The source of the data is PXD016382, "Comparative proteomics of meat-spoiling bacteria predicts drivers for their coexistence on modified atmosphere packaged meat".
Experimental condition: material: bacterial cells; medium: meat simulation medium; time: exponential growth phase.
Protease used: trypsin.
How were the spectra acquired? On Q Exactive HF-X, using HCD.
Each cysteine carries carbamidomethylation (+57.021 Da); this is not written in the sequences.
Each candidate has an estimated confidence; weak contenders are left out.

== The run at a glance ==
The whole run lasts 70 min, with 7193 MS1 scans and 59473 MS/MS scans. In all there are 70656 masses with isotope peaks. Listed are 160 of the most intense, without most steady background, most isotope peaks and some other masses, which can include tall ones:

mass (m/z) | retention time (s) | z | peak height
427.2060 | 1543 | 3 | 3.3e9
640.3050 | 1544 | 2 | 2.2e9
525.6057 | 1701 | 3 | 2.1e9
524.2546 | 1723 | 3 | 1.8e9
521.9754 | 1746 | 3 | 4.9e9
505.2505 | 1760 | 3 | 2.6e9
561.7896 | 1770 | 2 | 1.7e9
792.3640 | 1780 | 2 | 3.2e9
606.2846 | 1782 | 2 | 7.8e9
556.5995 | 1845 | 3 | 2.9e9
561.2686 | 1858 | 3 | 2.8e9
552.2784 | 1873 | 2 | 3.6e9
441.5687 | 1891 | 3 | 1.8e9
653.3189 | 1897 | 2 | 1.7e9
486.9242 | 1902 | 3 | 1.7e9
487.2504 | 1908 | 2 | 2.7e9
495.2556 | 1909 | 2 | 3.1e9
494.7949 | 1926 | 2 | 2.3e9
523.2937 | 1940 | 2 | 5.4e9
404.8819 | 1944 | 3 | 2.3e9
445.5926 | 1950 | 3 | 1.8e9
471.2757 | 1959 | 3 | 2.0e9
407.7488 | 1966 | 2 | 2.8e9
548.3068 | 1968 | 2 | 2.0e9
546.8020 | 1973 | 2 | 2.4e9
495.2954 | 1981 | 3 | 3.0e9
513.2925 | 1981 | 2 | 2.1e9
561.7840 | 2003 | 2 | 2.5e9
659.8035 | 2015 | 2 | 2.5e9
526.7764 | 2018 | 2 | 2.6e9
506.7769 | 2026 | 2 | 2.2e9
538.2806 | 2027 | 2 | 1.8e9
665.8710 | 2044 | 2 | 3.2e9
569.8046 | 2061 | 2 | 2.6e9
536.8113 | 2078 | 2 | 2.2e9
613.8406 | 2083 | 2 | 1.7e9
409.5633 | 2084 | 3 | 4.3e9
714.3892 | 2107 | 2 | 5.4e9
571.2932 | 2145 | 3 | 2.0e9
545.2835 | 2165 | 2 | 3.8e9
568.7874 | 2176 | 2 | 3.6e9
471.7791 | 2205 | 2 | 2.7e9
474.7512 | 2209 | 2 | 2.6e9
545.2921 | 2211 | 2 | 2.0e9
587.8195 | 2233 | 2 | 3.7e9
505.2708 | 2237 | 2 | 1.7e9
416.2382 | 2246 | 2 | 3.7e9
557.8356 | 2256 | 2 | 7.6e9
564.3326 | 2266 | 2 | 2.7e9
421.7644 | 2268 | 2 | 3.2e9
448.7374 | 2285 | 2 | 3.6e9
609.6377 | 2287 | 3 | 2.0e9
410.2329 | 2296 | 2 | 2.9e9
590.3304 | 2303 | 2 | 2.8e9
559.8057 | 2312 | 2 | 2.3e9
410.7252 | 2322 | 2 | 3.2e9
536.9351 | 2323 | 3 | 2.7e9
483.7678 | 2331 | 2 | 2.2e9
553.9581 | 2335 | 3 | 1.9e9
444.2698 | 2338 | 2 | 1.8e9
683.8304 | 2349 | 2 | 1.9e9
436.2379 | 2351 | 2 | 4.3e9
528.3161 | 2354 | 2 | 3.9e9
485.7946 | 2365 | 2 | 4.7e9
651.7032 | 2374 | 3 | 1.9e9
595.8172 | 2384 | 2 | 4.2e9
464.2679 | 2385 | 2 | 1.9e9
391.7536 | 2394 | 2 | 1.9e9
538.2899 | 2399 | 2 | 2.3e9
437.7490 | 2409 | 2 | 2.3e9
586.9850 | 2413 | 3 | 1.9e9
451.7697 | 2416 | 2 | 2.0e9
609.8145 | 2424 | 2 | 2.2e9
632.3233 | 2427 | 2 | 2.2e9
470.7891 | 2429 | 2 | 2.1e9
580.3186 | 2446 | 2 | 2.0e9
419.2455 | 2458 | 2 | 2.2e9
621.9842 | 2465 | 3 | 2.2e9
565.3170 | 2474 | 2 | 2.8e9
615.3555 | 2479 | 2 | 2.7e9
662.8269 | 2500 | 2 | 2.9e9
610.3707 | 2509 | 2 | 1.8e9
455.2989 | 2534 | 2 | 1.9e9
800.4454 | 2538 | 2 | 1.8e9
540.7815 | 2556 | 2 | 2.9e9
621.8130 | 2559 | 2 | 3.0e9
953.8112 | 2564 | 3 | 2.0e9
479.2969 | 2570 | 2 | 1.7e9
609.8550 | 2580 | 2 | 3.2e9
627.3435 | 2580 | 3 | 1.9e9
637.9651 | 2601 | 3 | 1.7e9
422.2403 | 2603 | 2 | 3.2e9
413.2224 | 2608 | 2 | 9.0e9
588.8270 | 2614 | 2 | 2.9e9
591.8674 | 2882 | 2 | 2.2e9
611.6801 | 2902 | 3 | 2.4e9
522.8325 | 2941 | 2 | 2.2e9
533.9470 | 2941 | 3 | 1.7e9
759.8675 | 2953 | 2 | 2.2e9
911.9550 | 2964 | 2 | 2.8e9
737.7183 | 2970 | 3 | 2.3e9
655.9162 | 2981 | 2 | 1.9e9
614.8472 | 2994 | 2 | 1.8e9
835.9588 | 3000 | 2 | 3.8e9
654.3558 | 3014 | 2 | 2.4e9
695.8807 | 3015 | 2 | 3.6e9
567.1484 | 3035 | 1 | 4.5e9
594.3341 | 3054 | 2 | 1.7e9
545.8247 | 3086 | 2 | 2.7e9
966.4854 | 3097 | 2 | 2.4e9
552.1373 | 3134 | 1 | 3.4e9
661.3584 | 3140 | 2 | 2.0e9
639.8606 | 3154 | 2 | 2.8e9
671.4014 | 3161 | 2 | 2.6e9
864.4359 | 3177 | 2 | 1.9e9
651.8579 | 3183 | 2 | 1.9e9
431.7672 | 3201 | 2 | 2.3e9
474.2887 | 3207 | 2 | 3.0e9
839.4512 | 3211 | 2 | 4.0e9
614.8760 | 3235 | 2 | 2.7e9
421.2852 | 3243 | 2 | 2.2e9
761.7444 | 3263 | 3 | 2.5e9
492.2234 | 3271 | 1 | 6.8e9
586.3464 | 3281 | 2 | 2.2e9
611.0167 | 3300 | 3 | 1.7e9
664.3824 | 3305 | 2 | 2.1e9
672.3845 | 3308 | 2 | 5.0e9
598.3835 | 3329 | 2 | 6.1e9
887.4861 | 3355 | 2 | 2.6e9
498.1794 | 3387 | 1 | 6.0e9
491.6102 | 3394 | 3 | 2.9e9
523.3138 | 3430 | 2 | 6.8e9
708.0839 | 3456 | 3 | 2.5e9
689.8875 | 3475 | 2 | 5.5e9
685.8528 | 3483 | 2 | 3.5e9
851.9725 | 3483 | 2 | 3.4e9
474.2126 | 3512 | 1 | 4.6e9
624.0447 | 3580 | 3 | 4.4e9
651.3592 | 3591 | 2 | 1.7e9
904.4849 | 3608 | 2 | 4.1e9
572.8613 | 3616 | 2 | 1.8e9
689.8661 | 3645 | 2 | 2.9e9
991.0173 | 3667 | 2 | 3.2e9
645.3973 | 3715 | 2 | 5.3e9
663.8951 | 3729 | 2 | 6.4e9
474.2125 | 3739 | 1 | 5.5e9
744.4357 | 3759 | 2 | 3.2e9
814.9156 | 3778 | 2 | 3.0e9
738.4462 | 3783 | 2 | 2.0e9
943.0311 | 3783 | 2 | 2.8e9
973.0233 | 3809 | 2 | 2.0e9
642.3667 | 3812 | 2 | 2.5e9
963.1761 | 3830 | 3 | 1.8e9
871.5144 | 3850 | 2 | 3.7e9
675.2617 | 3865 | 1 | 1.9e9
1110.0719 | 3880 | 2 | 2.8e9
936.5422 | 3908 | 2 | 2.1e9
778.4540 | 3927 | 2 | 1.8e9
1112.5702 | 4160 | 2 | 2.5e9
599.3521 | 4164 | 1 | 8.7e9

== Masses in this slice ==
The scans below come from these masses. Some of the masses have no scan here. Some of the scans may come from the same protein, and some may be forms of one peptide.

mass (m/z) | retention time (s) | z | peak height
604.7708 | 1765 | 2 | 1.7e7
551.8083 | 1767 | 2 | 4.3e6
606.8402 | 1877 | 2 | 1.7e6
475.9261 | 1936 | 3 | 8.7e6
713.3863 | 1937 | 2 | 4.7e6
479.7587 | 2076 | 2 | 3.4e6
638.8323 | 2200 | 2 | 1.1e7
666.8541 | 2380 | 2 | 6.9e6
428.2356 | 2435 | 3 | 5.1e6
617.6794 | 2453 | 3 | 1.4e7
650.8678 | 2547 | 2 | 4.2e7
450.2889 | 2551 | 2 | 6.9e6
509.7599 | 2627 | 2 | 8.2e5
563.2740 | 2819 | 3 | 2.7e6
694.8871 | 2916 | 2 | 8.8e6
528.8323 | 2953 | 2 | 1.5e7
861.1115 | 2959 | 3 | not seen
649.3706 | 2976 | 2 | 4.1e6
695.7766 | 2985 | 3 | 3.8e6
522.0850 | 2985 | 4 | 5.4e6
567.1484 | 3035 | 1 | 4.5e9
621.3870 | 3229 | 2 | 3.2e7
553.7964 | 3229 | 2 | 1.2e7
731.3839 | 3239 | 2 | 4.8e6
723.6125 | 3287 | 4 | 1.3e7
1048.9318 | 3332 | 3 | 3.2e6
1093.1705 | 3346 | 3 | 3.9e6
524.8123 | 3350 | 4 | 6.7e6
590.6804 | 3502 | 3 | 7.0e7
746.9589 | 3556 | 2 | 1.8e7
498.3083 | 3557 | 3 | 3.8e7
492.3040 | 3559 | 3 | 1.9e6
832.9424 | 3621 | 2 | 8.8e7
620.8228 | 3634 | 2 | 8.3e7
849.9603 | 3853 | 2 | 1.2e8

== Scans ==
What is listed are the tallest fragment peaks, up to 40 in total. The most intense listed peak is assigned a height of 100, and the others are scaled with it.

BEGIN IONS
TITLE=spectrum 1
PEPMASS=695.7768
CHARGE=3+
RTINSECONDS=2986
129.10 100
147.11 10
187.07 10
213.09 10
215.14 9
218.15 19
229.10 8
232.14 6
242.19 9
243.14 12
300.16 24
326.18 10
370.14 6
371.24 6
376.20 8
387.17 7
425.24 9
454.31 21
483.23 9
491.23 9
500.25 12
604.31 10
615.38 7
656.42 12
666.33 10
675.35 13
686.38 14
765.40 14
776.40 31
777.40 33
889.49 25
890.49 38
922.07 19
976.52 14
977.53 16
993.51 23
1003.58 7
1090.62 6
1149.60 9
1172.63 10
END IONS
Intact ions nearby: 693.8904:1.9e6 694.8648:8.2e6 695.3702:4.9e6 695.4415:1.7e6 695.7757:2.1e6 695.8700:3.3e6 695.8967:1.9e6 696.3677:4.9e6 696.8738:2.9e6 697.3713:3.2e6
Proposed peptide: no confident match

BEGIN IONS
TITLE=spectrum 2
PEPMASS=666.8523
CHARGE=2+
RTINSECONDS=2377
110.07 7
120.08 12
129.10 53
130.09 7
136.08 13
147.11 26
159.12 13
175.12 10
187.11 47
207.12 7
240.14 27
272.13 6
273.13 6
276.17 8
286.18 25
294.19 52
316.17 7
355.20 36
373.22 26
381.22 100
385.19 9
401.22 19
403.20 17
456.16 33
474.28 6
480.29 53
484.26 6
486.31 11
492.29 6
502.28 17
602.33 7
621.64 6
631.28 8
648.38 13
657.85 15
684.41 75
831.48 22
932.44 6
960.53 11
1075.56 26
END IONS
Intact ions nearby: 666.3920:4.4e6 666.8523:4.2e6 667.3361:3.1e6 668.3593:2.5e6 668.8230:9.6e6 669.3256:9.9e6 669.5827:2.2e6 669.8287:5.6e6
Proposed peptide: EKDEFPTPLTR
Estimated probability: 99%
From: ROK family protein (CKN69_04050, A0A7Z8G5R2)
Matched peaks: [(120.08, "imm F"), (175.12, "y1"), (240.14, "b2-H2O"), (276.17, "y2"), (294.19, "y5^2"), (486.31, "y4"), (602.33, "y10^2"), (631.28, "b5-H2O"), (657.85, "prec-H2O^2"), (684.41, "y6"), (831.48, "y7"), (960.53, "y8"), (1075.56, "y9")]

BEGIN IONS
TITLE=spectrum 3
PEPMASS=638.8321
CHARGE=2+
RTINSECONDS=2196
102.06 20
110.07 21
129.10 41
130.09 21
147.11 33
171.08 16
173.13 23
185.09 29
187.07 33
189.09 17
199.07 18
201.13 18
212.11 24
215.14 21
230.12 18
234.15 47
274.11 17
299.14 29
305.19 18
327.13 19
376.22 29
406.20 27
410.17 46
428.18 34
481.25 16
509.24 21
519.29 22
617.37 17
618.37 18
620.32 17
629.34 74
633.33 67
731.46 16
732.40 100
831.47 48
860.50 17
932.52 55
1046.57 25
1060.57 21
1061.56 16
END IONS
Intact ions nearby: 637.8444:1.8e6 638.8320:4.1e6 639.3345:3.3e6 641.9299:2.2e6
Proposed peptide: ESGATVVNLGDSK
Estimated probability: 99%
From: 2,4-dienoyl-CoA reductase (CKN69_08750, A0A7Z8G4Y6)
Matched peaks: [(102.06, "a1"), (129.10, "y1-H2O"), (130.09, "y1-NH3"), (147.11, "y1"), (173.13, "int TV-CO"), (189.09, "a2"), (199.07, "b2-H2O"), (201.13, "int TV"), (212.11, "int GAT-H2O"), (230.12, "int GAT"), (234.15, "y2"), (274.11, "b3"), (327.13, "b4-H2O"), (406.20, "y4"), (428.18, "b5-H2O"), (519.29, "y5"), (633.33, "y6"), (732.40, "y7"), (831.47, "y8"), (932.52, "y9"), (1060.57, "y11")]

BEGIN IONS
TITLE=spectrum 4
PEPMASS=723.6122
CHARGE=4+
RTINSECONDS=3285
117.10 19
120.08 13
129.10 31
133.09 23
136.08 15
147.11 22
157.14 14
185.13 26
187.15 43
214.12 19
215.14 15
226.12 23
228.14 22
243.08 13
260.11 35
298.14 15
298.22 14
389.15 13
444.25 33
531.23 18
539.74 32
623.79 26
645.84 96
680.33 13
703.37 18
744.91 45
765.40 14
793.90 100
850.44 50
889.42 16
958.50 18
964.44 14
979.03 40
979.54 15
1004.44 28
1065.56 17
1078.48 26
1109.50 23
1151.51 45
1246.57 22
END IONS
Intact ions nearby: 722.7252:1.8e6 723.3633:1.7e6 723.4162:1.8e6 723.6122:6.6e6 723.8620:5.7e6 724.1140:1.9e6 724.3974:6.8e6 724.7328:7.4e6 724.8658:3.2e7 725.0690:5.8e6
Proposed peptide: VCEFKNDANLLGAVIHYQEMNPAEK at M+1
Estimated probability: 90%
From: ROK family protein (CKN69_04050, A0A7Z8G5R2)
Matched peaks: [(120.08, "imm F"), (129.10, "y1-H2O"), (136.08, "imm Y"), (147.11, "y1"), (228.14, "int NL"), (260.11, "b2"), (298.14, "int PAE"), (389.15, "b3"), (444.25, "y4"), (531.23, "b9-NH3^2"), (539.74, "b9^2"), (623.79, "y10^2"), (680.33, "y11^2"), (793.90, "y14^2"), (850.44, "y15^2"), (964.44, "b8"), (1078.48, "b9"), (1109.50, "y9"), (1246.57, "y10")]

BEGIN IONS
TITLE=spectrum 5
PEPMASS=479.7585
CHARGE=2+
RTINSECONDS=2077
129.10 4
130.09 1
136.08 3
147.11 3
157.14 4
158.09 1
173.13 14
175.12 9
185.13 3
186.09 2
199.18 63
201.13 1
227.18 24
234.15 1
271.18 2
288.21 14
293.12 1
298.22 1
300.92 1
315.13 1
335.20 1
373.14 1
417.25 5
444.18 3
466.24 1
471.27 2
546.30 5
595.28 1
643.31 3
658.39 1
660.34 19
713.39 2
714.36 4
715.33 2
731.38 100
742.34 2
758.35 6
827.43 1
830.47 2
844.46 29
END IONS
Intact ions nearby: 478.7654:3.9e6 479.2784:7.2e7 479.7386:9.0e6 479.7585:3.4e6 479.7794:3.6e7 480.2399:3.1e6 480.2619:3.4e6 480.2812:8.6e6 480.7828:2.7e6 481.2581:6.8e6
Proposed peptide: NGEEQLLR
Estimated probability: 98%
From: 2,4-dienoyl-CoA reductase (CKN69_08750, A0A7Z8G4Y6)
Matched peaks: [(158.09, "y1-NH3"), (175.12, "y1"), (271.18, "y2-NH3"), (288.21, "y2"), (658.39, "y5"), (827.43, "y7-NH3"), (844.46, "y7")]

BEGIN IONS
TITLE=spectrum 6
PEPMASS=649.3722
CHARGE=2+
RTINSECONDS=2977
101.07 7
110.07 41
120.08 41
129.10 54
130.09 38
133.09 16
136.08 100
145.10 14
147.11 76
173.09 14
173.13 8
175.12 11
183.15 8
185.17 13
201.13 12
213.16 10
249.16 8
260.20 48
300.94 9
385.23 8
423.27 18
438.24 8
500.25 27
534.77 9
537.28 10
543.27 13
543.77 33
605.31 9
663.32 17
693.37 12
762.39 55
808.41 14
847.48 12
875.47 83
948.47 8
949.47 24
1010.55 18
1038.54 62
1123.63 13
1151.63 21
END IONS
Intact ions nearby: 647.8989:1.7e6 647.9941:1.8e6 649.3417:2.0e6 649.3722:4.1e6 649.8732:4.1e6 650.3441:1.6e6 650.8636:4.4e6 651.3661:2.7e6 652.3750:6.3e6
Proposed peptide: RIDDYVLYLK
Estimated probability: 50%
Could also be: RIDDYVIYLK (prob. 50%)
From: 2,4-dienoyl-CoA reductase (CKN69_08750, A0A7Z8G4Y6)
Matched peaks for the leading candidate: [(129.10, "y1-H2O"), (130.09, "y1-NH3"), (136.08, "imm Y"), (147.11, "y1"), (185.17, "int VL-CO"), (213.16, "int VL"), (260.20, "y2"), (385.23, "b3"), (423.27, "y3"), (438.24, "b7^2"), (500.25, "b4"), (663.32, "b5"), (762.39, "b6"), (847.48, "a7"), (875.47, "b7"), (1010.55, "a8"), (1038.54, "b8"), (1123.63, "y9-H2O"), (1151.63, "b9")]

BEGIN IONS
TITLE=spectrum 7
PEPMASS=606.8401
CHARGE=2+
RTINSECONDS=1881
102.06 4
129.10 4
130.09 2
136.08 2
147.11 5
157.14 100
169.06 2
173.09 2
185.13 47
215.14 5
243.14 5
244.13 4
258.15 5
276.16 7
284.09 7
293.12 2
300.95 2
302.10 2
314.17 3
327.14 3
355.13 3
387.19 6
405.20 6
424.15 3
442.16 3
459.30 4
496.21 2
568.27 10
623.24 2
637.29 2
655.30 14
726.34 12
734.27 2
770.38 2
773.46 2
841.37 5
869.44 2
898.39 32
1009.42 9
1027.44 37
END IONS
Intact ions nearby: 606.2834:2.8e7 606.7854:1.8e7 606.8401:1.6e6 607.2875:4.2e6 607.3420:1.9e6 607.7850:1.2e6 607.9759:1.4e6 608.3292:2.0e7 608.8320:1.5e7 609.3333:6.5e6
Proposed peptide: [-17.0265]-QAVSASNIPSKK
Estimated probability: 60%
From: 2,4-dienoyl-CoA reductase (CKN69_08750, A0A7Z8G4Y6), if the peptide is right
Matched peaks: [(130.09, "y1-NH3"), (147.11, "y1"), (459.30, "y4"), (773.46, "y7")]

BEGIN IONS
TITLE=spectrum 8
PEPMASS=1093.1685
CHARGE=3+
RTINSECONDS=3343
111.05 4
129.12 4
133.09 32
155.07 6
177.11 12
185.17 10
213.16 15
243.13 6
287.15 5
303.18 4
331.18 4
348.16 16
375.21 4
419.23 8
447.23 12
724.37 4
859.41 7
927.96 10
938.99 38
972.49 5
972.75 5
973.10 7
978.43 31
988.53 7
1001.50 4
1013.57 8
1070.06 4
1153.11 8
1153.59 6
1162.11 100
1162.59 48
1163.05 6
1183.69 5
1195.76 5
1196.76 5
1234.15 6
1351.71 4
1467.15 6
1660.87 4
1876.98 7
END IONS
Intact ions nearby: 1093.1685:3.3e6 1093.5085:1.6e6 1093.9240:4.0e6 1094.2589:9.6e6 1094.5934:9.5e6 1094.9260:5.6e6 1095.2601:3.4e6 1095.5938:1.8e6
Proposed peptide: VIMPPMGTNFANMDGSFNNEHITYYEQR at M+1
Estimated probability: 35%
Could also be: VIMPPMGTNFANMDGSFNN[+0.9840]EHITYYEQR (prob. 5%); VIMPPMGTNFAN[+0.9840]MDGSFNNEHITYYEQR (prob. 5%); VIMPPMGTN[+0.9840]FANMDGSFNNEHITYYEQR (prob. 5%)
From: 2,4-dienoyl-CoA reductase (CKN69_08750, A0A7Z8G4Y6), if the peptide is right
Matched peaks for the leading candidate: [(185.17, "a2"), (213.16, "b2"), (303.18, "y2"), (859.41, "y6"), (972.49, "y7"), (978.43, "y25^3"), (1467.15, "y25^2")]

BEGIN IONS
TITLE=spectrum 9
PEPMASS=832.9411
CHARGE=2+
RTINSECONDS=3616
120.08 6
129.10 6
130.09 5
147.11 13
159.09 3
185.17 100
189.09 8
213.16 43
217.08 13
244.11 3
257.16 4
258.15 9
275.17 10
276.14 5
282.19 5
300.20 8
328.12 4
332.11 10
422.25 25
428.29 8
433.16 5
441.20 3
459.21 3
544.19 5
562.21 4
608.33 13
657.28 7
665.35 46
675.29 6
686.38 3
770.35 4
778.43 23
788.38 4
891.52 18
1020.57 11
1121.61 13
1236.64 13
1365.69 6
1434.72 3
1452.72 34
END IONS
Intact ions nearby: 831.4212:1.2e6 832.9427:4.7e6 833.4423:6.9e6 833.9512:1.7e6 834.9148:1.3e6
Proposed peptide: LVSEDTELLGWFQK
Estimated probability: 99%
From: ROK family protein (CKN69_04050, A0A7Z8G5R2)
Matched peaks: [(120.08, "imm F"), (129.10, "y1-H2O"), (130.09, "y1-NH3"), (147.11, "y1"), (159.09, "imm W"), (185.17, "a2"), (189.09, "int SE-CO"), (213.16, "b2"), (217.08, "int SE"), (244.11, "int GW"), (257.16, "y2-H2O"), (258.15, "y2-NH3"), (275.17, "y2"), (276.14, "int FQ"), (282.19, "b3-H2O"), (300.20, "b3"), (332.11, "int SED"), (422.25, "y3"), (433.16, "int SEDT"), (459.21, "int DTEL"), (608.33, "y4"), (665.35, "y5"), (778.43, "y6"), (891.52, "y7"), (1020.57, "y8"), (1121.61, "y9"), (1236.64, "y10"), (1365.69, "y11"), (1434.72, "y12-H2O"), (1452.72, "y12")]

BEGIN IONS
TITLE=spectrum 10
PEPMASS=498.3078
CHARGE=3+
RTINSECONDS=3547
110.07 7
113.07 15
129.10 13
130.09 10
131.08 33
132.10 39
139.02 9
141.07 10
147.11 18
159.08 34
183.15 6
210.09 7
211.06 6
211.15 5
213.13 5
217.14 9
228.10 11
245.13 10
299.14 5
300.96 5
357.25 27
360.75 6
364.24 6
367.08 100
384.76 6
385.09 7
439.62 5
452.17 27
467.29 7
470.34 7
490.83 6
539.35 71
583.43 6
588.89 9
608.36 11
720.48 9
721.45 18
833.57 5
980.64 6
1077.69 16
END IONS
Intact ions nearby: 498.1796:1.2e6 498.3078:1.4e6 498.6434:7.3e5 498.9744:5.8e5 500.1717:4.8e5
Proposed peptide: GTSAVPFLHLIPIK
Estimated probability: 99%
From: ROK family protein (CKN69_04050, A0A7Z8G5R2)
Matched peaks: [(110.07, "imm H"), (129.10, "y1-H2O"), (130.09, "y1-NH3"), (131.08, "a2"), (141.07, "b2-H2O"), (147.11, "y1"), (159.08, "b2"), (183.15, "int IP-CO"), (211.15, "int IP"), (217.14, "int PF-CO"), (228.10, "b3-H2O"), (245.13, "int PF"), (299.14, "b4-H2O"), (357.25, "y3"), (360.75, "y6^2"), (364.24, "int LHL"), (470.34, "y4"), (490.83, "y8^2"), (539.35, "y9^2"), (583.43, "y5"), (588.89, "y10^2"), (608.36, "int PFLHL"), (720.48, "y6"), (721.45, "int PFLHLI"), (833.57, "y7"), (980.64, "y8"), (1077.69, "y9")]

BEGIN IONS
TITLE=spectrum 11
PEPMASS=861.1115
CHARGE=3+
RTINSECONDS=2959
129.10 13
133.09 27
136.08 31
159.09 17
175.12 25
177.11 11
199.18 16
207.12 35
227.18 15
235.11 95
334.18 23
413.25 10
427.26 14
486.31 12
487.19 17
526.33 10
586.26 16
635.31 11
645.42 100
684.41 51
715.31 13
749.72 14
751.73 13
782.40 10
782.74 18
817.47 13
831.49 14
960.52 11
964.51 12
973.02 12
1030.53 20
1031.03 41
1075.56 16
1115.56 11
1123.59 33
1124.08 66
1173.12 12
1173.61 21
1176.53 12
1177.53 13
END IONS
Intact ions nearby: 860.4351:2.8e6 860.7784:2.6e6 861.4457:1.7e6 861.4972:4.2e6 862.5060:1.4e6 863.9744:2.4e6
Proposed peptide: YAVWDQNELKEKDEFPTPLTR at M+2
Estimated probability: 90%
From: ROK family protein (CKN69_04050, A0A7Z8G5R2)
Matched peaks: [(136.08, "imm Y"), (159.09, "imm W"), (175.12, "y1"), (207.12, "a2"), (235.11, "b2"), (334.18, "b3"), (413.25, "int TPLT"), (486.31, "y4"), (684.41, "y6"), (831.49, "y7"), (960.52, "y8"), (964.51, "y16-NH3^2"), (973.02, "y16^2"), (1030.53, "y17^2"), (1031.03, "y17^2+i"), (1075.56, "y9"), (1173.12, "y19^2")]

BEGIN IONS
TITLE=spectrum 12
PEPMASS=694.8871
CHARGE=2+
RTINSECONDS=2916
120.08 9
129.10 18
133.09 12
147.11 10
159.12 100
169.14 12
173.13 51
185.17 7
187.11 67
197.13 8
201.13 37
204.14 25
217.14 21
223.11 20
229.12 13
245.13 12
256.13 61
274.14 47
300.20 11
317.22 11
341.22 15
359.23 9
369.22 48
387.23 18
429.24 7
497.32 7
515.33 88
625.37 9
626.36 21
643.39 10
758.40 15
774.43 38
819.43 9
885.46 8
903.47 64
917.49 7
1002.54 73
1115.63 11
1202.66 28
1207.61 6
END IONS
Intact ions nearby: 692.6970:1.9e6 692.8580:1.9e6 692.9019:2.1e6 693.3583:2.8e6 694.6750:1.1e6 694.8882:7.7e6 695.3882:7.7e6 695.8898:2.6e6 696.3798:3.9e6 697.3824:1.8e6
Proposed peptide: SVSIVEMQPTLGK
Estimated probability: 99%
From: 2,4-dienoyl-CoA reductase (CKN69_08750, A0A7Z8G4Y6)
Matched peaks: [(129.10, "y1-H2O"), (147.11, "y1"), (159.12, "a2"), (173.13, "int SI-CO"), (187.11, "b2"), (201.13, "int SI"), (204.14, "y2"), (229.12, "int VE"), (256.13, "b3-H2O"), (274.14, "b3"), (300.20, "y3-NH3"), (317.22, "y3"), (359.23, "a4"), (369.22, "b4-H2O"), (387.23, "b4"), (429.24, "int SIVE"), (497.32, "y5-H2O"), (515.33, "y5"), (625.37, "y6-H2O"), (626.36, "y6-NH3"), (643.39, "y6"), (774.43, "y7"), (885.46, "y8-H2O"), (903.47, "y8"), (1002.54, "y9"), (1115.63, "y10"), (1202.66, "y11")]

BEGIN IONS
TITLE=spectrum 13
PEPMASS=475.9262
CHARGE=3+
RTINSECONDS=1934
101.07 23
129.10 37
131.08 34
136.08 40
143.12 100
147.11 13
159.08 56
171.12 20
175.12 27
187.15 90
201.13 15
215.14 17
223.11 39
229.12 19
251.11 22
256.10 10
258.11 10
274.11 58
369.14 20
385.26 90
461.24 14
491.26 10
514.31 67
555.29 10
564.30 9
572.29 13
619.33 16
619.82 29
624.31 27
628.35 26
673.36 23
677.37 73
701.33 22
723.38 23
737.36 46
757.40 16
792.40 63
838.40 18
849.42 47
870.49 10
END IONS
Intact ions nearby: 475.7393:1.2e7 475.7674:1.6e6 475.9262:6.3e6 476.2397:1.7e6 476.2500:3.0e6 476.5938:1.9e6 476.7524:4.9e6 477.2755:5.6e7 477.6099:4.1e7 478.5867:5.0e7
Proposed peptide: GLQEQLENPNRK
Estimated probability: 99%
From: 2,4-dienoyl-CoA reductase (CKN69_08750, A0A7Z8G4Y6)
Matched peaks: [(101.07, "imm Q"), (129.10, "y1-H2O"), (143.12, "a2"), (147.11, "y1"), (171.12, "b2"), (491.26, "y8-NH3^2"), (514.31, "y4"), (555.29, "y9-H2O^2"), (564.30, "y9^2"), (619.33, "y10-H2O^2"), (619.82, "y10-NH3^2"), (628.35, "y5"), (757.40, "y6"), (870.49, "y7")]
Probably co-isolated: TGDYEPIR [z=2] - b2 159.08, y1 175.12, b3 274.11, y3 385.26, y5 677.37, y6 792.40, y7 849.42

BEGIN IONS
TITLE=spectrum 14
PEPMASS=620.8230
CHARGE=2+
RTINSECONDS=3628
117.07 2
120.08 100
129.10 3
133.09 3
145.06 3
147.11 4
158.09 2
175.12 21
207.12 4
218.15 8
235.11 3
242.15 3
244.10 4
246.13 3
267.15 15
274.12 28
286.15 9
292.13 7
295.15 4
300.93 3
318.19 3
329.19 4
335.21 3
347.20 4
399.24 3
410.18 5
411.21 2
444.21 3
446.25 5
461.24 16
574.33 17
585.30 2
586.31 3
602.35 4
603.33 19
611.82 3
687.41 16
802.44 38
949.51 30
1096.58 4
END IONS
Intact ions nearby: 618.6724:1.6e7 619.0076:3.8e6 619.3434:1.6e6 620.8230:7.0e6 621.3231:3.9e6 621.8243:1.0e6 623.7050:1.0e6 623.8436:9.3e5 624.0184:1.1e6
Proposed peptide: GSFFDLLNEAK
Estimated probability: 99%
From: ROK family protein (CKN69_04050, A0A7Z8G5R2)
Matched peaks: [(117.07, "a2"), (120.08, "imm F"), (129.10, "y1-H2O"), (145.06, "b2"), (147.11, "y1"), (207.12, "int SF-CO"), (218.15, "y2"), (235.11, "int SF"), (244.10, "int NE"), (267.15, "int FF-CO"), (274.12, "b3-H2O"), (292.13, "b3"), (295.15, "int FF"), (329.19, "y3-H2O"), (347.20, "y3"), (410.18, "int FFD"), (444.21, "y4-NH3"), (461.24, "y4"), (574.33, "y5"), (611.82, "prec-H2O^2"), (687.41, "y6"), (802.44, "y7"), (949.51, "y8"), (1096.58, "y9")]

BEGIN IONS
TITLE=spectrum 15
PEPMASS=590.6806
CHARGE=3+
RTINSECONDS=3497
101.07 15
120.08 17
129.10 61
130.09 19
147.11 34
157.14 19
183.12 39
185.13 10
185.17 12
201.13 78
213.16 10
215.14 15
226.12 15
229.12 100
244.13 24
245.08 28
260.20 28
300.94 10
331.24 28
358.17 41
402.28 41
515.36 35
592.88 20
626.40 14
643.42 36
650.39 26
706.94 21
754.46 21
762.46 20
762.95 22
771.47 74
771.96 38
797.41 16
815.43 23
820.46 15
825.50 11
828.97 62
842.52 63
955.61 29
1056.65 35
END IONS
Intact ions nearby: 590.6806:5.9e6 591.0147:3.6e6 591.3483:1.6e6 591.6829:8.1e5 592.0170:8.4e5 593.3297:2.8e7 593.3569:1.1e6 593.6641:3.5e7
Proposed peptide: LDELDKTIAQQLAALK
Estimated probability: 99%
From: ROK family protein (CKN69_04050, A0A7Z8G5R2)
Matched peaks: [(101.07, "imm Q"), (129.10, "y1-H2O"), (130.09, "y1-NH3"), (147.11, "y1"), (157.14, "int IA-CO"), (185.13, "int IA"), (201.13, "a2"), (215.14, "int TI"), (229.12, "b2"), (244.13, "int DK"), (245.08, "int DE"), (260.20, "y2"), (331.24, "y3"), (358.17, "b3"), (402.28, "y4"), (515.36, "y5"), (592.88, "y11^2"), (626.40, "y6-NH3"), (643.42, "y6"), (650.39, "y12^2"), (706.94, "y13^2"), (754.46, "y7-NH3"), (762.46, "y14-H2O^2"), (762.95, "y14-NH3^2"), (797.41, "b7-H2O"), (815.43, "b7"), (820.46, "y15-NH3^2"), (825.50, "y8-NH3"), (828.97, "y15^2"), (842.52, "y8"), (955.61, "y9"), (1056.65, "y10")]

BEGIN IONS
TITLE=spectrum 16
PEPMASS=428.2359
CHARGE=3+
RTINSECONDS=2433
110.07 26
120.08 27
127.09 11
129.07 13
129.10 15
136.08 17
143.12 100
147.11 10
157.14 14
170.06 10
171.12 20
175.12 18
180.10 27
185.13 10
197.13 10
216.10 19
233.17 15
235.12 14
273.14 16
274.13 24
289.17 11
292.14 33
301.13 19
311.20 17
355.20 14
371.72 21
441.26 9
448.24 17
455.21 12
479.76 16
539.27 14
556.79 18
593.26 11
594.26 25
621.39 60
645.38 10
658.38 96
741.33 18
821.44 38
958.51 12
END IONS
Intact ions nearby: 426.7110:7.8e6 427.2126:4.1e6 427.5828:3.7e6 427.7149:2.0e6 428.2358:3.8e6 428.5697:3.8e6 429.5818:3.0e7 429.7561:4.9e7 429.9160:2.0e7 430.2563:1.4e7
Proposed peptide: AVGPHYPICLR
Estimated probability: 99%
From: 2,4-dienoyl-CoA reductase (CKN69_08750, A0A7Z8G4Y6)
Matched peaks: [(110.07, "imm H"), (136.08, "imm Y"), (143.12, "a2"), (171.12, "b2"), (175.12, "y1"), (235.12, "int PH"), (273.14, "int HY-CO"), (292.14, "int GPH"), (301.13, "int HY"), (448.24, "y3"), (455.21, "int GPHY"), (479.76, "y7^2"), (556.79, "y9^2"), (658.38, "y5"), (821.44, "y6"), (958.51, "y7")]

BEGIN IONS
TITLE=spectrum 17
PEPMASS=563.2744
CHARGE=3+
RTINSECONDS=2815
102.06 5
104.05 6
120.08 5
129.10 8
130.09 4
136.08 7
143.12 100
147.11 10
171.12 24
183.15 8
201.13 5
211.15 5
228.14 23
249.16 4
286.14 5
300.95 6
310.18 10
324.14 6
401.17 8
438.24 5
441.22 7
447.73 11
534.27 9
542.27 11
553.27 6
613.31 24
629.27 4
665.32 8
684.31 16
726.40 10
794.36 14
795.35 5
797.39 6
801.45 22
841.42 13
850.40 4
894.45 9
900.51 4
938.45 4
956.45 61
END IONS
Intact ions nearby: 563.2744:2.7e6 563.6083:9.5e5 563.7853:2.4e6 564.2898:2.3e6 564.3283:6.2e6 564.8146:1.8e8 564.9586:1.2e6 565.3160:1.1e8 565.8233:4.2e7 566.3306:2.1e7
Proposed peptide: ADHPLMEPLMDYQK
Estimated probability: 99%
From: 2,4-dienoyl-CoA reductase (CKN69_08750, A0A7Z8G4Y6)
Matched peaks: [(102.06, "imm E"), (104.05, "imm M"), (129.10, "y1-H2O"), (130.09, "y1-NH3"), (136.08, "imm Y"), (147.11, "y1"), (324.14, "b3"), (438.24, "y3"), (447.73, "y7^2"), (534.27, "b5"), (553.27, "y4"), (665.32, "b6"), (684.31, "y5"), (794.36, "b7"), (797.39, "y6"), (894.45, "y7")]
Probably co-isolated: GIDDIATMYK [z=2] - b2 171.12, b3 286.14, y2 310.18, b4 401.17, y3 441.22, y4 542.27, y5 613.31, y6 726.40, y7 841.42, y8 956.45

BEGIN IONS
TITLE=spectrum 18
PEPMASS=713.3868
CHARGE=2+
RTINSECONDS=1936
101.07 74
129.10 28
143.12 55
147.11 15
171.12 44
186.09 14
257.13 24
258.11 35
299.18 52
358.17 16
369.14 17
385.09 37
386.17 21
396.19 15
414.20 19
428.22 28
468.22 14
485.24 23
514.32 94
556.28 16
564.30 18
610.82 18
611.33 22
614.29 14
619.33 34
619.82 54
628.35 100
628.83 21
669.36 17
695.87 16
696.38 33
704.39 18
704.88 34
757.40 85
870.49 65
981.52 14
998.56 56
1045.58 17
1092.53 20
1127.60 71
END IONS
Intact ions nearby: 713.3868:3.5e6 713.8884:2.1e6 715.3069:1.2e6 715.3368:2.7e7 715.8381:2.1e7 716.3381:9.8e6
The same neutral mass as scan 13, at another charge and at about the same time. The peaks in common include scan 13's b2, y1, y4, y5, y6, y7 and y9^2.
Proposed peptide: GLQEQLENPNRK
Estimated probability: 99%
From: 2,4-dienoyl-CoA reductase (CKN69_08750, A0A7Z8G4Y6)
Matched peaks: [(101.07, "imm Q"), (129.10, "y1-H2O"), (143.12, "a2"), (147.11, "y1"), (171.12, "b2"), (258.11, "int QE"), (299.18, "b3"), (386.17, "int QEQ"), (428.22, "b4"), (485.24, "int QLEN"), (514.32, "y4"), (556.28, "b5"), (564.30, "y9^2"), (611.33, "y5-NH3"), (619.33, "y10-H2O^2"), (619.82, "y10-NH3^2"), (628.35, "y5"), (669.36, "b6"), (704.39, "prec-H2O^2"), (704.88, "prec-NH3^2"), (757.40, "y6"), (870.49, "y7"), (981.52, "y8-NH3"), (998.56, "y8"), (1127.60, "y9")]

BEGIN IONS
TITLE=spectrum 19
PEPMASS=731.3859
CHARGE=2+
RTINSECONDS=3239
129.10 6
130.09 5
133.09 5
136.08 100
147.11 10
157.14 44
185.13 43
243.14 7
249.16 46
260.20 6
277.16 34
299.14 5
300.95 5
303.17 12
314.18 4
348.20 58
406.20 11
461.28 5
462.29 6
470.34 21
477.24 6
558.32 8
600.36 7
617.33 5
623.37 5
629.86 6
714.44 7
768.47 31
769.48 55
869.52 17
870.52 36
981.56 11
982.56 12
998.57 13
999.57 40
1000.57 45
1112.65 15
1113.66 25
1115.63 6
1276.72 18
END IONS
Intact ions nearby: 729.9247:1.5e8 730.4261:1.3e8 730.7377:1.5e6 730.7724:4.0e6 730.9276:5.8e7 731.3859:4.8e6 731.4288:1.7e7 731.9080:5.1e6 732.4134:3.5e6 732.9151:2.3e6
Proposed peptide: IDNDQYLPGLWK
Estimated probability: 35%
From: 2,4-dienoyl-CoA reductase (CKN69_08750, A0A7Z8G4Y6), if the peptide is right
Matched peaks: [(130.09, "y1-NH3"), (136.08, "imm Y"), (147.11, "y1"), (600.36, "y5"), (617.33, "y10^2")]

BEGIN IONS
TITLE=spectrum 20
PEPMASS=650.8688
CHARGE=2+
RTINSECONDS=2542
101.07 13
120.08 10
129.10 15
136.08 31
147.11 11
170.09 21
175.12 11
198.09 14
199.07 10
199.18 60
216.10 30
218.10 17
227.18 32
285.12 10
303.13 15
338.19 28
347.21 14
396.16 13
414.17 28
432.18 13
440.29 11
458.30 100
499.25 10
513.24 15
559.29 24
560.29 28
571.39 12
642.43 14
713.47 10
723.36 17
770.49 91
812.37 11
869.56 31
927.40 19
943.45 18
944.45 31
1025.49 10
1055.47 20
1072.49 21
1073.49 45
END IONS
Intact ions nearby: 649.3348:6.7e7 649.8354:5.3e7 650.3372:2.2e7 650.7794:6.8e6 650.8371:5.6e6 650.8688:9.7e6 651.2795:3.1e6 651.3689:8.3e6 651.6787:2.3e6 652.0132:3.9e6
Proposed peptide: ESSQVGAAIPTLK
Estimated probability: 99%
From: ROK family protein (CKN69_04050, A0A7Z8G5R2)
Matched peaks: [(101.07, "imm Q"), (129.10, "y1-H2O"), (147.11, "y1"), (199.07, "b2-H2O"), (285.12, "int SSQ-H2O"), (303.13, "int SSQ"), (414.17, "b4-H2O"), (432.18, "b4"), (440.29, "y4-H2O"), (458.30, "y4"), (513.24, "b5-H2O"), (571.39, "y5"), (642.43, "y6"), (713.47, "y7"), (770.49, "y8"), (869.56, "y9")]

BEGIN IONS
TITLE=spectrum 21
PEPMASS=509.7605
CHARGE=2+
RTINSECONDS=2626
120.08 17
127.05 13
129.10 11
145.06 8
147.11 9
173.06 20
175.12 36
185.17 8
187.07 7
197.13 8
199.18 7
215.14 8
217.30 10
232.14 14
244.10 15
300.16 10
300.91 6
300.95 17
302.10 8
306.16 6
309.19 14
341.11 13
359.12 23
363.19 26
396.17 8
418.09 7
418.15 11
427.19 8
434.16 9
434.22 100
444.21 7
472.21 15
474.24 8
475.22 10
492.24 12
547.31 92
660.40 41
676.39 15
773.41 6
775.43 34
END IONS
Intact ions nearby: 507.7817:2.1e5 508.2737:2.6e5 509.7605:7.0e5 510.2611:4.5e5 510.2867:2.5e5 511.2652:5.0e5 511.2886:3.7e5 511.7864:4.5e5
Proposed peptide: GDADLLAMGR
Estimated probability: 99%
From: 2,4-dienoyl-CoA reductase (CKN69_08750, A0A7Z8G4Y6)
Matched peaks: [(145.06, "a2"), (173.06, "b2"), (175.12, "y1"), (187.07, "int DA"), (232.14, "y2"), (244.10, "b3"), (300.16, "int ADL"), (302.10, "int DAD"), (341.11, "b4-H2O"), (359.12, "b4"), (363.19, "y3"), (434.22, "y4"), (444.21, "a5"), (472.21, "b5"), (547.31, "y5"), (660.40, "y6"), (775.43, "y7")]

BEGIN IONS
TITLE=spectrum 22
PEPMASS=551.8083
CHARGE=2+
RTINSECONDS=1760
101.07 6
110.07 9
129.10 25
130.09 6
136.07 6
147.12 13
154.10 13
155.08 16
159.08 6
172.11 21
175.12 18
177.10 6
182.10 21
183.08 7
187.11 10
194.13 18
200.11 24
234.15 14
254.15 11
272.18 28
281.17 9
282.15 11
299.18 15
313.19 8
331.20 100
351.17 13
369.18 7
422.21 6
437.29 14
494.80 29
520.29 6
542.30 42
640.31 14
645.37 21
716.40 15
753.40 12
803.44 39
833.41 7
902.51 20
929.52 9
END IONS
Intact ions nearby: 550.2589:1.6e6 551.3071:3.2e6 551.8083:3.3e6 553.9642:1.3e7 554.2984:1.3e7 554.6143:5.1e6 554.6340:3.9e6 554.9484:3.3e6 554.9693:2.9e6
Proposed peptide: QAVSASNIPSK at M+1
Estimated probability: 99%
From: 2,4-dienoyl-CoA reductase (CKN69_08750, A0A7Z8G4Y6)
Matched peaks: [(101.07, "a1"), (129.10, "y1-H2O"), (130.09, "y1-NH3"), (147.12, "y1"), (159.08, "int SA"), (172.11, "a2"), (182.10, "b2-H2O"), (183.08, "b2-NH3"), (187.11, "int VS"), (200.11, "b2"), (234.15, "y2"), (281.17, "b3-H2O"), (282.15, "b3-NH3"), (299.18, "b3"), (313.19, "y3-H2O"), (331.20, "y3"), (369.18, "b4-NH3"), (542.30, "prec-H2O^2"), (640.31, "b7-H2O"), (645.37, "y6"), (716.40, "y7"), (753.40, "b8-H2O"), (803.44, "y8"), (902.51, "y9")]

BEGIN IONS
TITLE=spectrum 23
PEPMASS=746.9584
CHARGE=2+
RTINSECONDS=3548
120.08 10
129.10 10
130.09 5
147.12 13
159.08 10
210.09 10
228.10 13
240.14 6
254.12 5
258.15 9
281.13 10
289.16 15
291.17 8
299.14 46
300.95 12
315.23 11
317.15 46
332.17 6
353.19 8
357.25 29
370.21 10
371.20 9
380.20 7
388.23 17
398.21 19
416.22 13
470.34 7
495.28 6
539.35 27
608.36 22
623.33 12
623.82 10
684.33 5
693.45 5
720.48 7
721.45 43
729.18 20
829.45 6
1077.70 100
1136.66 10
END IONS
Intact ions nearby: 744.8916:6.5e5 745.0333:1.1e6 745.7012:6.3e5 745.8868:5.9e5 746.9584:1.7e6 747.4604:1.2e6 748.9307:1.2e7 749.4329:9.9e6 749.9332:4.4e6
The same neutral mass as scan 10, at another charge and at about the same time. The peaks in common include scan 10's b2, y1, y3, y4, y6, y9 and y9^2.
Proposed peptide: GTSAVPFLHLIPIK
Estimated probability: 99%
From: ROK family protein (CKN69_04050, A0A7Z8G5R2)
Matched peaks: [(120.08, "imm F"), (129.10, "y1-H2O"), (130.09, "y1-NH3"), (147.12, "y1"), (159.08, "b2"), (228.10, "b3-H2O"), (240.14, "int SAV-H2O"), (258.15, "int SAV"), (289.16, "a4"), (299.14, "b4-H2O"), (317.15, "b4"), (357.25, "y3"), (388.23, "a5"), (398.21, "b5-H2O"), (416.22, "b5"), (470.34, "y4"), (495.28, "int PFLH"), (539.35, "y9^2"), (608.36, "b12-H2O^2"), (720.48, "y6"), (721.45, "int PFLHLI"), (1077.70, "y9"), (1136.66, "b11")]

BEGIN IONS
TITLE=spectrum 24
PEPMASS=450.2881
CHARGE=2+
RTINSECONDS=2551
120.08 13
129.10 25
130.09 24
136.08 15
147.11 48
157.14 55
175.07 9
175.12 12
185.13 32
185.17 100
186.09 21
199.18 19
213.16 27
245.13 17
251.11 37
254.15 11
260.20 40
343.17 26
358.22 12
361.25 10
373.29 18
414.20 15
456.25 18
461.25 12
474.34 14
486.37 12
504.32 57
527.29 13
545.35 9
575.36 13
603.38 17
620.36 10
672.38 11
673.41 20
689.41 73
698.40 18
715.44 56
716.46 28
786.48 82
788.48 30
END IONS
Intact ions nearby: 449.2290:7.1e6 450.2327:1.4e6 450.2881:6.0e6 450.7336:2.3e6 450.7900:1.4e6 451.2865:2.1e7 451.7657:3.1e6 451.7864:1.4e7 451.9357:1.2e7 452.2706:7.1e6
Proposed peptide: IANDILLK
Estimated probability: 99%
From: 2,4-dienoyl-CoA reductase (CKN69_08750, A0A7Z8G4Y6)
Matched peaks: [(129.10, "y1-H2O"), (130.09, "y1-NH3"), (147.11, "y1"), (157.14, "a2"), (185.13, "b2"), (260.20, "y2"), (343.17, "int NDI"), (373.29, "y3"), (414.20, "b4"), (456.25, "int NDIL"), (486.37, "y4"), (527.29, "b5"), (715.44, "y6"), (786.48, "y7")]
Probably co-isolated: IVNAPFIK [z=2] - b2 213.16, y4 504.32, y5 575.36, y6 689.41, y7 788.48

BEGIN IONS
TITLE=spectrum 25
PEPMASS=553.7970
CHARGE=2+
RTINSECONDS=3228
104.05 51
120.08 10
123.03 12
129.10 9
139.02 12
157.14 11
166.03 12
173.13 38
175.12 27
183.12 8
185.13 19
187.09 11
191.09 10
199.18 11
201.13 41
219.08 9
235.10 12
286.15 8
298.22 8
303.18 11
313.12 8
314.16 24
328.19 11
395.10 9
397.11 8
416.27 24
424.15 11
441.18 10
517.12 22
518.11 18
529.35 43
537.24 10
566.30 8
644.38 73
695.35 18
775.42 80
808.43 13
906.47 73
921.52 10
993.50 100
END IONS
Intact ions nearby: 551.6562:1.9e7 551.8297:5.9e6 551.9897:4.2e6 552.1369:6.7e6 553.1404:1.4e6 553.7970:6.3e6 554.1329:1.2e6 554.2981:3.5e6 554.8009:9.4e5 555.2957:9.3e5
Proposed peptide: ISMMDIIQR
Estimated probability: 99%
From: 2,4-dienoyl-CoA reductase (CKN69_08750, A0A7Z8G4Y6)
Matched peaks: [(104.05, "imm M"), (173.13, "a2"), (175.12, "y1"), (183.12, "b2-H2O"), (191.09, "int SM-CO"), (201.13, "b2"), (219.08, "int SM"), (286.15, "y2-NH3"), (303.18, "y2"), (314.16, "b3-H2O"), (416.27, "y3"), (529.35, "y4"), (644.38, "y5"), (775.42, "y6"), (906.47, "y7"), (993.50, "y8")]
Probably co-isolated: IALIELYDR [z=2] - b2 185.13, b3 298.22, y4 566.30, y5 695.35, y6 808.43, y7 921.52

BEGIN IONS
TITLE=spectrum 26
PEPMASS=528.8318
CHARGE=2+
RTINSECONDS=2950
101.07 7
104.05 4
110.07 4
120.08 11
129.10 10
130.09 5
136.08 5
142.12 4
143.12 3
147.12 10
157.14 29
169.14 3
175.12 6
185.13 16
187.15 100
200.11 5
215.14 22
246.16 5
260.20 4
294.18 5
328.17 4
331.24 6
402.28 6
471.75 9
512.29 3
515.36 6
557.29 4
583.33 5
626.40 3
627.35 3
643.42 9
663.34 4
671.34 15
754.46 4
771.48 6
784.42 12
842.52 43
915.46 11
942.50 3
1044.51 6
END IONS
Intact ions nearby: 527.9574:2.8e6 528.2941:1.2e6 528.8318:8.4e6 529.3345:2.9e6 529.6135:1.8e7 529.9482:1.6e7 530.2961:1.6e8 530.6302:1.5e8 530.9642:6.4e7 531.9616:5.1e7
Relative to scan 15, the neutral mass is about 713.37 Da lighter. Recurring here: that scan's y1, y2, y3, y4, y5, y6 and y8.
Proposed peptide: TIAQQLAALK
Estimated probability: 99%
From: ROK family protein (CKN69_04050, A0A7Z8G5R2)
Matched peaks: [(101.07, "imm Q"), (129.10, "y1-H2O"), (130.09, "y1-NH3"), (147.12, "y1"), (157.14, "int IA-CO"), (185.13, "int IA"), (187.15, "a2"), (200.11, "int AQ"), (215.14, "b2"), (260.20, "y2"), (328.17, "int AQQ"), (331.24, "y3"), (402.28, "y4"), (515.36, "y5"), (626.40, "y6-NH3"), (643.42, "y6"), (754.46, "y7-NH3"), (771.48, "y7"), (842.52, "y8")]

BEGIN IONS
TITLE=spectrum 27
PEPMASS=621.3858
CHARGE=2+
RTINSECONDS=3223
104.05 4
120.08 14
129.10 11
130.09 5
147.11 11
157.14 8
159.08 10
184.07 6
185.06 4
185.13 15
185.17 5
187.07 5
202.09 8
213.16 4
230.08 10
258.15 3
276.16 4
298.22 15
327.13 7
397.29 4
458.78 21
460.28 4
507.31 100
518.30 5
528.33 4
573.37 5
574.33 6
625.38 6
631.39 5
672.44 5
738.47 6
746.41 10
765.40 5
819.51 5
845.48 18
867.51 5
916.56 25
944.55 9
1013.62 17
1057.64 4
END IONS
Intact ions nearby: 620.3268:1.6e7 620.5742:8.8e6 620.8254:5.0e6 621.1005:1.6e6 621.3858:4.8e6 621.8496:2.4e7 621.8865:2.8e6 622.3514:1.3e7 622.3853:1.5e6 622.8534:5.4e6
Proposed peptide: ALLVVDIGGSAVK
Estimated probability: 99%
From: ROK family protein (CKN69_04050, A0A7Z8G5R2)
Matched peaks: [(129.10, "y1-H2O"), (130.09, "y1-NH3"), (147.11, "y1"), (157.14, "a2"), (184.07, "int GGS-H2O"), (185.13, "b2"), (202.09, "int GGS"), (258.15, "int SAV"), (298.22, "b3"), (397.29, "b4"), (518.30, "y6"), (631.39, "y7"), (746.41, "y8"), (845.48, "y9"), (944.55, "y10"), (1057.64, "y11")]

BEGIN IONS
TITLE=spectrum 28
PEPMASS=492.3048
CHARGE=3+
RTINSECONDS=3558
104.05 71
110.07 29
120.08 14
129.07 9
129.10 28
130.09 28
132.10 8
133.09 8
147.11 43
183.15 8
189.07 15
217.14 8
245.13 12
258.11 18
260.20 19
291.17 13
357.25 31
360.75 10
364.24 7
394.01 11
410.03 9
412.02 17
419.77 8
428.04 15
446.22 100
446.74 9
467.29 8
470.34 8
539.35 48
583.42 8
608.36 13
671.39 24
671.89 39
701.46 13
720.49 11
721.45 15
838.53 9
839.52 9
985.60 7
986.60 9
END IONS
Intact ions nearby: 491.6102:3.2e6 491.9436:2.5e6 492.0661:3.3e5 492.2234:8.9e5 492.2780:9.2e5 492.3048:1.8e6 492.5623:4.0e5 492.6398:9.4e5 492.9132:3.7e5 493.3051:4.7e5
Proposed peptide: GT[-18.0106]SAVPFLHLIPIK
Estimated probability: 50%
Could also be: GTS[-18.0106]AVPFLHLIPIK (prob. 35%)
From: ROK family protein (CKN69_04050, A0A7Z8G5R2)
Matched peaks for the leading candidate: [(110.07, "imm H"), (120.08, "imm F"), (129.10, "y1-H2O"), (130.09, "y1-NH3"), (147.11, "y1"), (260.20, "y2"), (357.25, "y3"), (360.75, "y6^2"), (364.24, "int LHL"), (446.74, "b9^2"), (470.34, "y4"), (539.35, "y9^2"), (583.42, "y5"), (608.36, "b12^2"), (720.49, "y6"), (721.45, "int PFLHLI")]

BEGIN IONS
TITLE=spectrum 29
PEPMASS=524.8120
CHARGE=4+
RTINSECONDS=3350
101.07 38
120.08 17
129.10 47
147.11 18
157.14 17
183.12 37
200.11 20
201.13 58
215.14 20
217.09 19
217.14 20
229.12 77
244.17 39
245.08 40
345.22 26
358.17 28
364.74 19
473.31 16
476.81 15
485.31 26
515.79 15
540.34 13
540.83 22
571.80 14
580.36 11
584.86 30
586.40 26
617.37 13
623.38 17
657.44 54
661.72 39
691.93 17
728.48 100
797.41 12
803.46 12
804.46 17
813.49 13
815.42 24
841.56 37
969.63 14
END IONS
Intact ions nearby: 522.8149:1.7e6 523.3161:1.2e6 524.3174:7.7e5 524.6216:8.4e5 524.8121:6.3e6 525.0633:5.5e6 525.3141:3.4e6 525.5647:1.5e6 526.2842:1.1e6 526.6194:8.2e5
Compared with scan 15, the neutral mass is about 326.20 Da heavier. Recurring here: that scan's b2, b3, b7 and y1. Moved by the same mass: that scan's y2 to 586.40 (y5 here), y3 to 657.44 (y6 here), y4 to 728.48 (y7 here), y5 to 841.56 (y8 here), y6 to 969.63 (y9 here).
Proposed peptide: LDELDKTIAQQLAALKTPK
Estimated probability: 99%
From: ROK family protein (CKN69_04050, A0A7Z8G5R2)
Matched peaks: [(101.07, "imm Q"), (129.10, "y1-H2O"), (147.11, "y1"), (200.11, "int AQ"), (201.13, "a2"), (215.14, "int TI"), (217.09, "int DE-CO"), (229.12, "b2"), (244.17, "y2"), (245.08, "int DE"), (345.22, "y3"), (358.17, "b3"), (364.74, "y7^2"), (473.31, "y4"), (476.81, "y9-NH3^2"), (485.31, "y9^2"), (540.34, "y10-H2O^2"), (540.83, "y10-NH3^2"), (580.36, "y16^3"), (584.86, "y11^2"), (586.40, "y5"), (623.38, "y17^3"), (657.44, "y6"), (661.72, "y18^3"), (691.93, "y13^2"), (728.48, "y7"), (797.41, "b7-H2O"), (803.46, "b15-H2O^2"), (813.49, "y15^2"), (815.42, "b7"), (841.56, "y8"), (969.63, "y9")]

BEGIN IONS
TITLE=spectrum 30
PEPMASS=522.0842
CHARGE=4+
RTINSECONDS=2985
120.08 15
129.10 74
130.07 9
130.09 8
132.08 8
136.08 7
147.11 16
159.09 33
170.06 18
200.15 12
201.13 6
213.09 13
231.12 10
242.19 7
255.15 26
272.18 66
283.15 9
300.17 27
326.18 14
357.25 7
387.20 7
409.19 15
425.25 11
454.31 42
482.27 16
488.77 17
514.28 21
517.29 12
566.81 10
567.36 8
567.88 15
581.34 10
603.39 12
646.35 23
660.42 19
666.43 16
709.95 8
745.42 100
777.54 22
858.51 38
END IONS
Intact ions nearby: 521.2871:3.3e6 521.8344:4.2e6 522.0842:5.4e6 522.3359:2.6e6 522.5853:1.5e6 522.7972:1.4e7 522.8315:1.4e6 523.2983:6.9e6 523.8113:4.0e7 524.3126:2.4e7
Proposed peptide: IKPDIVVNATGAKPLLPPIK at M+1
Estimated probability: 90%
From: 2,4-dienoyl-CoA reductase (CKN69_08750, A0A7Z8G4Y6)
Matched peaks: [(129.10, "y1-H2O"), (130.09, "y1-NH3"), (147.11, "y1"), (242.19, "b2"), (357.25, "y3"), (454.31, "y4"), (567.36, "b5"), (567.88, "y11^2"), (603.39, "y12^2"), (660.42, "y13^2"), (666.43, "b6"), (709.95, "y14^2"), (777.54, "y7")]

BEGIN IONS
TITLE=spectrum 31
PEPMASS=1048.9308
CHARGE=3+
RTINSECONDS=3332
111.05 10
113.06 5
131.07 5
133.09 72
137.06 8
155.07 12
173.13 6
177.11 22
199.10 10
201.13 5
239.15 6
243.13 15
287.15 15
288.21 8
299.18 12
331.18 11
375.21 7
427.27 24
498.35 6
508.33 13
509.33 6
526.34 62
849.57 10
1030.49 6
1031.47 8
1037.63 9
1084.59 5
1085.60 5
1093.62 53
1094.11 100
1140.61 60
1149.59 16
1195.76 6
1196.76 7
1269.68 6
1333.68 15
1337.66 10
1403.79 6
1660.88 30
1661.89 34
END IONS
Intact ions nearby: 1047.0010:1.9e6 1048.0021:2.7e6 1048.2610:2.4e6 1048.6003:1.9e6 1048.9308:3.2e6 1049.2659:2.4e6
Proposed peptide: not identified

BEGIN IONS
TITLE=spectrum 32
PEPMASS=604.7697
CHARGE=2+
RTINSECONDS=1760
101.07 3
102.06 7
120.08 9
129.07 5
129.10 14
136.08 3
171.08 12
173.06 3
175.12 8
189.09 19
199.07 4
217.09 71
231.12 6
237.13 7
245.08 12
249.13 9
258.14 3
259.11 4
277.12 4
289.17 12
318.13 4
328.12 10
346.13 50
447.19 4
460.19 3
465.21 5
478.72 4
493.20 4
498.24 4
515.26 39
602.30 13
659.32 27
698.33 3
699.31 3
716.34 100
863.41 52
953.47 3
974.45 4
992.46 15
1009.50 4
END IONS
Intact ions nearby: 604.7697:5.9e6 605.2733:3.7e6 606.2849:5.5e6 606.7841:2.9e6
Proposed peptide: TDEFGGSPENR
Estimated probability: 99%
From: 2,4-dienoyl-CoA reductase (CKN69_08750, A0A7Z8G4Y6)
Matched peaks: [(102.06, "imm E"), (120.08, "imm F"), (175.12, "y1"), (189.09, "a2"), (199.07, "b2-H2O"), (217.09, "b2"), (245.08, "int DE"), (249.13, "int EF-CO"), (259.11, "int EF-H2O"), (277.12, "int EF"), (289.17, "y2"), (318.13, "a3"), (328.12, "b3-H2O"), (346.13, "b3"), (465.21, "a4"), (493.20, "b4"), (498.24, "y4-NH3"), (515.26, "y4"), (602.30, "y5"), (659.32, "y6"), (698.33, "y7-H2O"), (699.31, "y7-NH3"), (716.34, "y7"), (863.41, "y8"), (974.45, "y9-H2O"), (992.46, "y9")]

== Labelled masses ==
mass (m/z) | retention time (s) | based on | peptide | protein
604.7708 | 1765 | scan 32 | TDEFGGSPENR | 2,4-dienoyl-CoA reductase (A0A7Z8G4Y6)
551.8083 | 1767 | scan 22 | QAVSASNIPSK at M+1 | 2,4-dienoyl-CoA reductase (A0A7Z8G4Y6)
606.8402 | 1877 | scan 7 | [-17.0265]-QAVSASNIPSKK (uncertain) | 2,4-dienoyl-CoA reductase (A0A7Z8G4Y6), if the peptide is right
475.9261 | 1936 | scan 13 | GLQEQLENPNRK | 2,4-dienoyl-CoA reductase (A0A7Z8G4Y6)
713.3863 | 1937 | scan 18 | GLQEQLENPNRK | 2,4-dienoyl-CoA reductase (A0A7Z8G4Y6)
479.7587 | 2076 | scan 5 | NGEEQLLR | 2,4-dienoyl-CoA reductase (A0A7Z8G4Y6)
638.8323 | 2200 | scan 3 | ESGATVVNLGDSK | 2,4-dienoyl-CoA reductase (A0A7Z8G4Y6)
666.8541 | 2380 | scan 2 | EKDEFPTPLTR | ROK family protein (A0A7Z8G5R2)
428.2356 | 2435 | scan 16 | AVGPHYPICLR | 2,4-dienoyl-CoA reductase (A0A7Z8G4Y6)
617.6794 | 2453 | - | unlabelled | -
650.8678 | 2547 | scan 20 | ESSQVGAAIPTLK | ROK family protein (A0A7Z8G5R2)
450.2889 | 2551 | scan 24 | IANDILLK | 2,4-dienoyl-CoA reductase (A0A7Z8G4Y6)
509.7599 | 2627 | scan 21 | GDADLLAMGR | 2,4-dienoyl-CoA reductase (A0A7Z8G4Y6)
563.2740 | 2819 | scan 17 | ADHPLMEPLMDYQK | 2,4-dienoyl-CoA reductase (A0A7Z8G4Y6)
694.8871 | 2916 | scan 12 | SVSIVEMQPTLGK | 2,4-dienoyl-CoA reductase (A0A7Z8G4Y6)
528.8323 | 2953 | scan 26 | TIAQQLAALK | ROK family protein (A0A7Z8G5R2)
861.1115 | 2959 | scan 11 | YAVWDQNELKEKDEFPTPLTR at M+2 | ROK family protein (A0A7Z8G5R2)
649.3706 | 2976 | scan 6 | RIDDYVLYLK (I or L uncertain) | 2,4-dienoyl-CoA reductase (A0A7Z8G4Y6)
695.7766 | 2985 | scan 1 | unlabelled | -
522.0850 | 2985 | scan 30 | IKPDIVVNATGAKPLLPPIK at M+1 | 2,4-dienoyl-CoA reductase (A0A7Z8G4Y6)
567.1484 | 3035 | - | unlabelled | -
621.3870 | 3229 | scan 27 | ALLVVDIGGSAVK | ROK family protein (A0A7Z8G5R2)
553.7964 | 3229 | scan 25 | ISMMDIIQR | 2,4-dienoyl-CoA reductase (A0A7Z8G4Y6)
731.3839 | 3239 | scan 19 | IDNDQYLPGLWK (only a guess) | 2,4-dienoyl-CoA reductase (A0A7Z8G4Y6), if the peptide is right
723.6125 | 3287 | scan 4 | VCEFKNDANLLGAVIHYQEMNPAEK at M+1 | ROK family protein (A0A7Z8G5R2)
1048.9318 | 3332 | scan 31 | unlabelled | -
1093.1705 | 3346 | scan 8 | VIMPPMGTNFANMDGSFNNEHITYYEQR at M+1 (only a guess) | 2,4-dienoyl-CoA reductase (A0A7Z8G4Y6), if the peptide is right
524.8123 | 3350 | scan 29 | LDELDKTIAQQLAALKTPK | ROK family protein (A0A7Z8G5R2)
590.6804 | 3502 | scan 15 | LDELDKTIAQQLAALK | ROK family protein (A0A7Z8G5R2)
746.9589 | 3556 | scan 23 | GTSAVPFLHLIPIK | ROK family protein (A0A7Z8G5R2)
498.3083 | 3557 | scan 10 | GTSAVPFLHLIPIK | ROK family protein (A0A7Z8G5R2)
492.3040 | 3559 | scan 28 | GT[-18.0106]SAVPFLHLIPIK (site uncertain) | ROK family protein (A0A7Z8G5R2)
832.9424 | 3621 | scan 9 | LVSEDTELLGWFQK | ROK family protein (A0A7Z8G5R2)
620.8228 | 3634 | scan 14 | GSFFDLLNEAK | ROK family protein (A0A7Z8G5R2)
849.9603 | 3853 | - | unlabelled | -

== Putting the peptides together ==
- Scans 2, 4, 9, 10, 11, 14, 15, 20, 23, 26, 27, 28 and 29: 11 peptides of ROK family protein (CKN69_04050, A0A7Z8G5R2). These scans cover residues 2-46, 75-88, 151-169, 256-269 and 274-311 of its 311 residues.
- Scans 3, 5, 6, 12, 13, 16, 17, 18, 21, 22, 24, 25, 30 and 32: 13 peptides of 2,4-dienoyl-CoA reductase (CKN69_08750, A0A7Z8G4Y6). These scans cover residues 121-131, 189-199, 213-223, 303-320, 334-341, 433-442, 467-498, 543-555, 563-571 and 614-640 of its 677 residues. Scans 7, 8 and 19 may belong here too.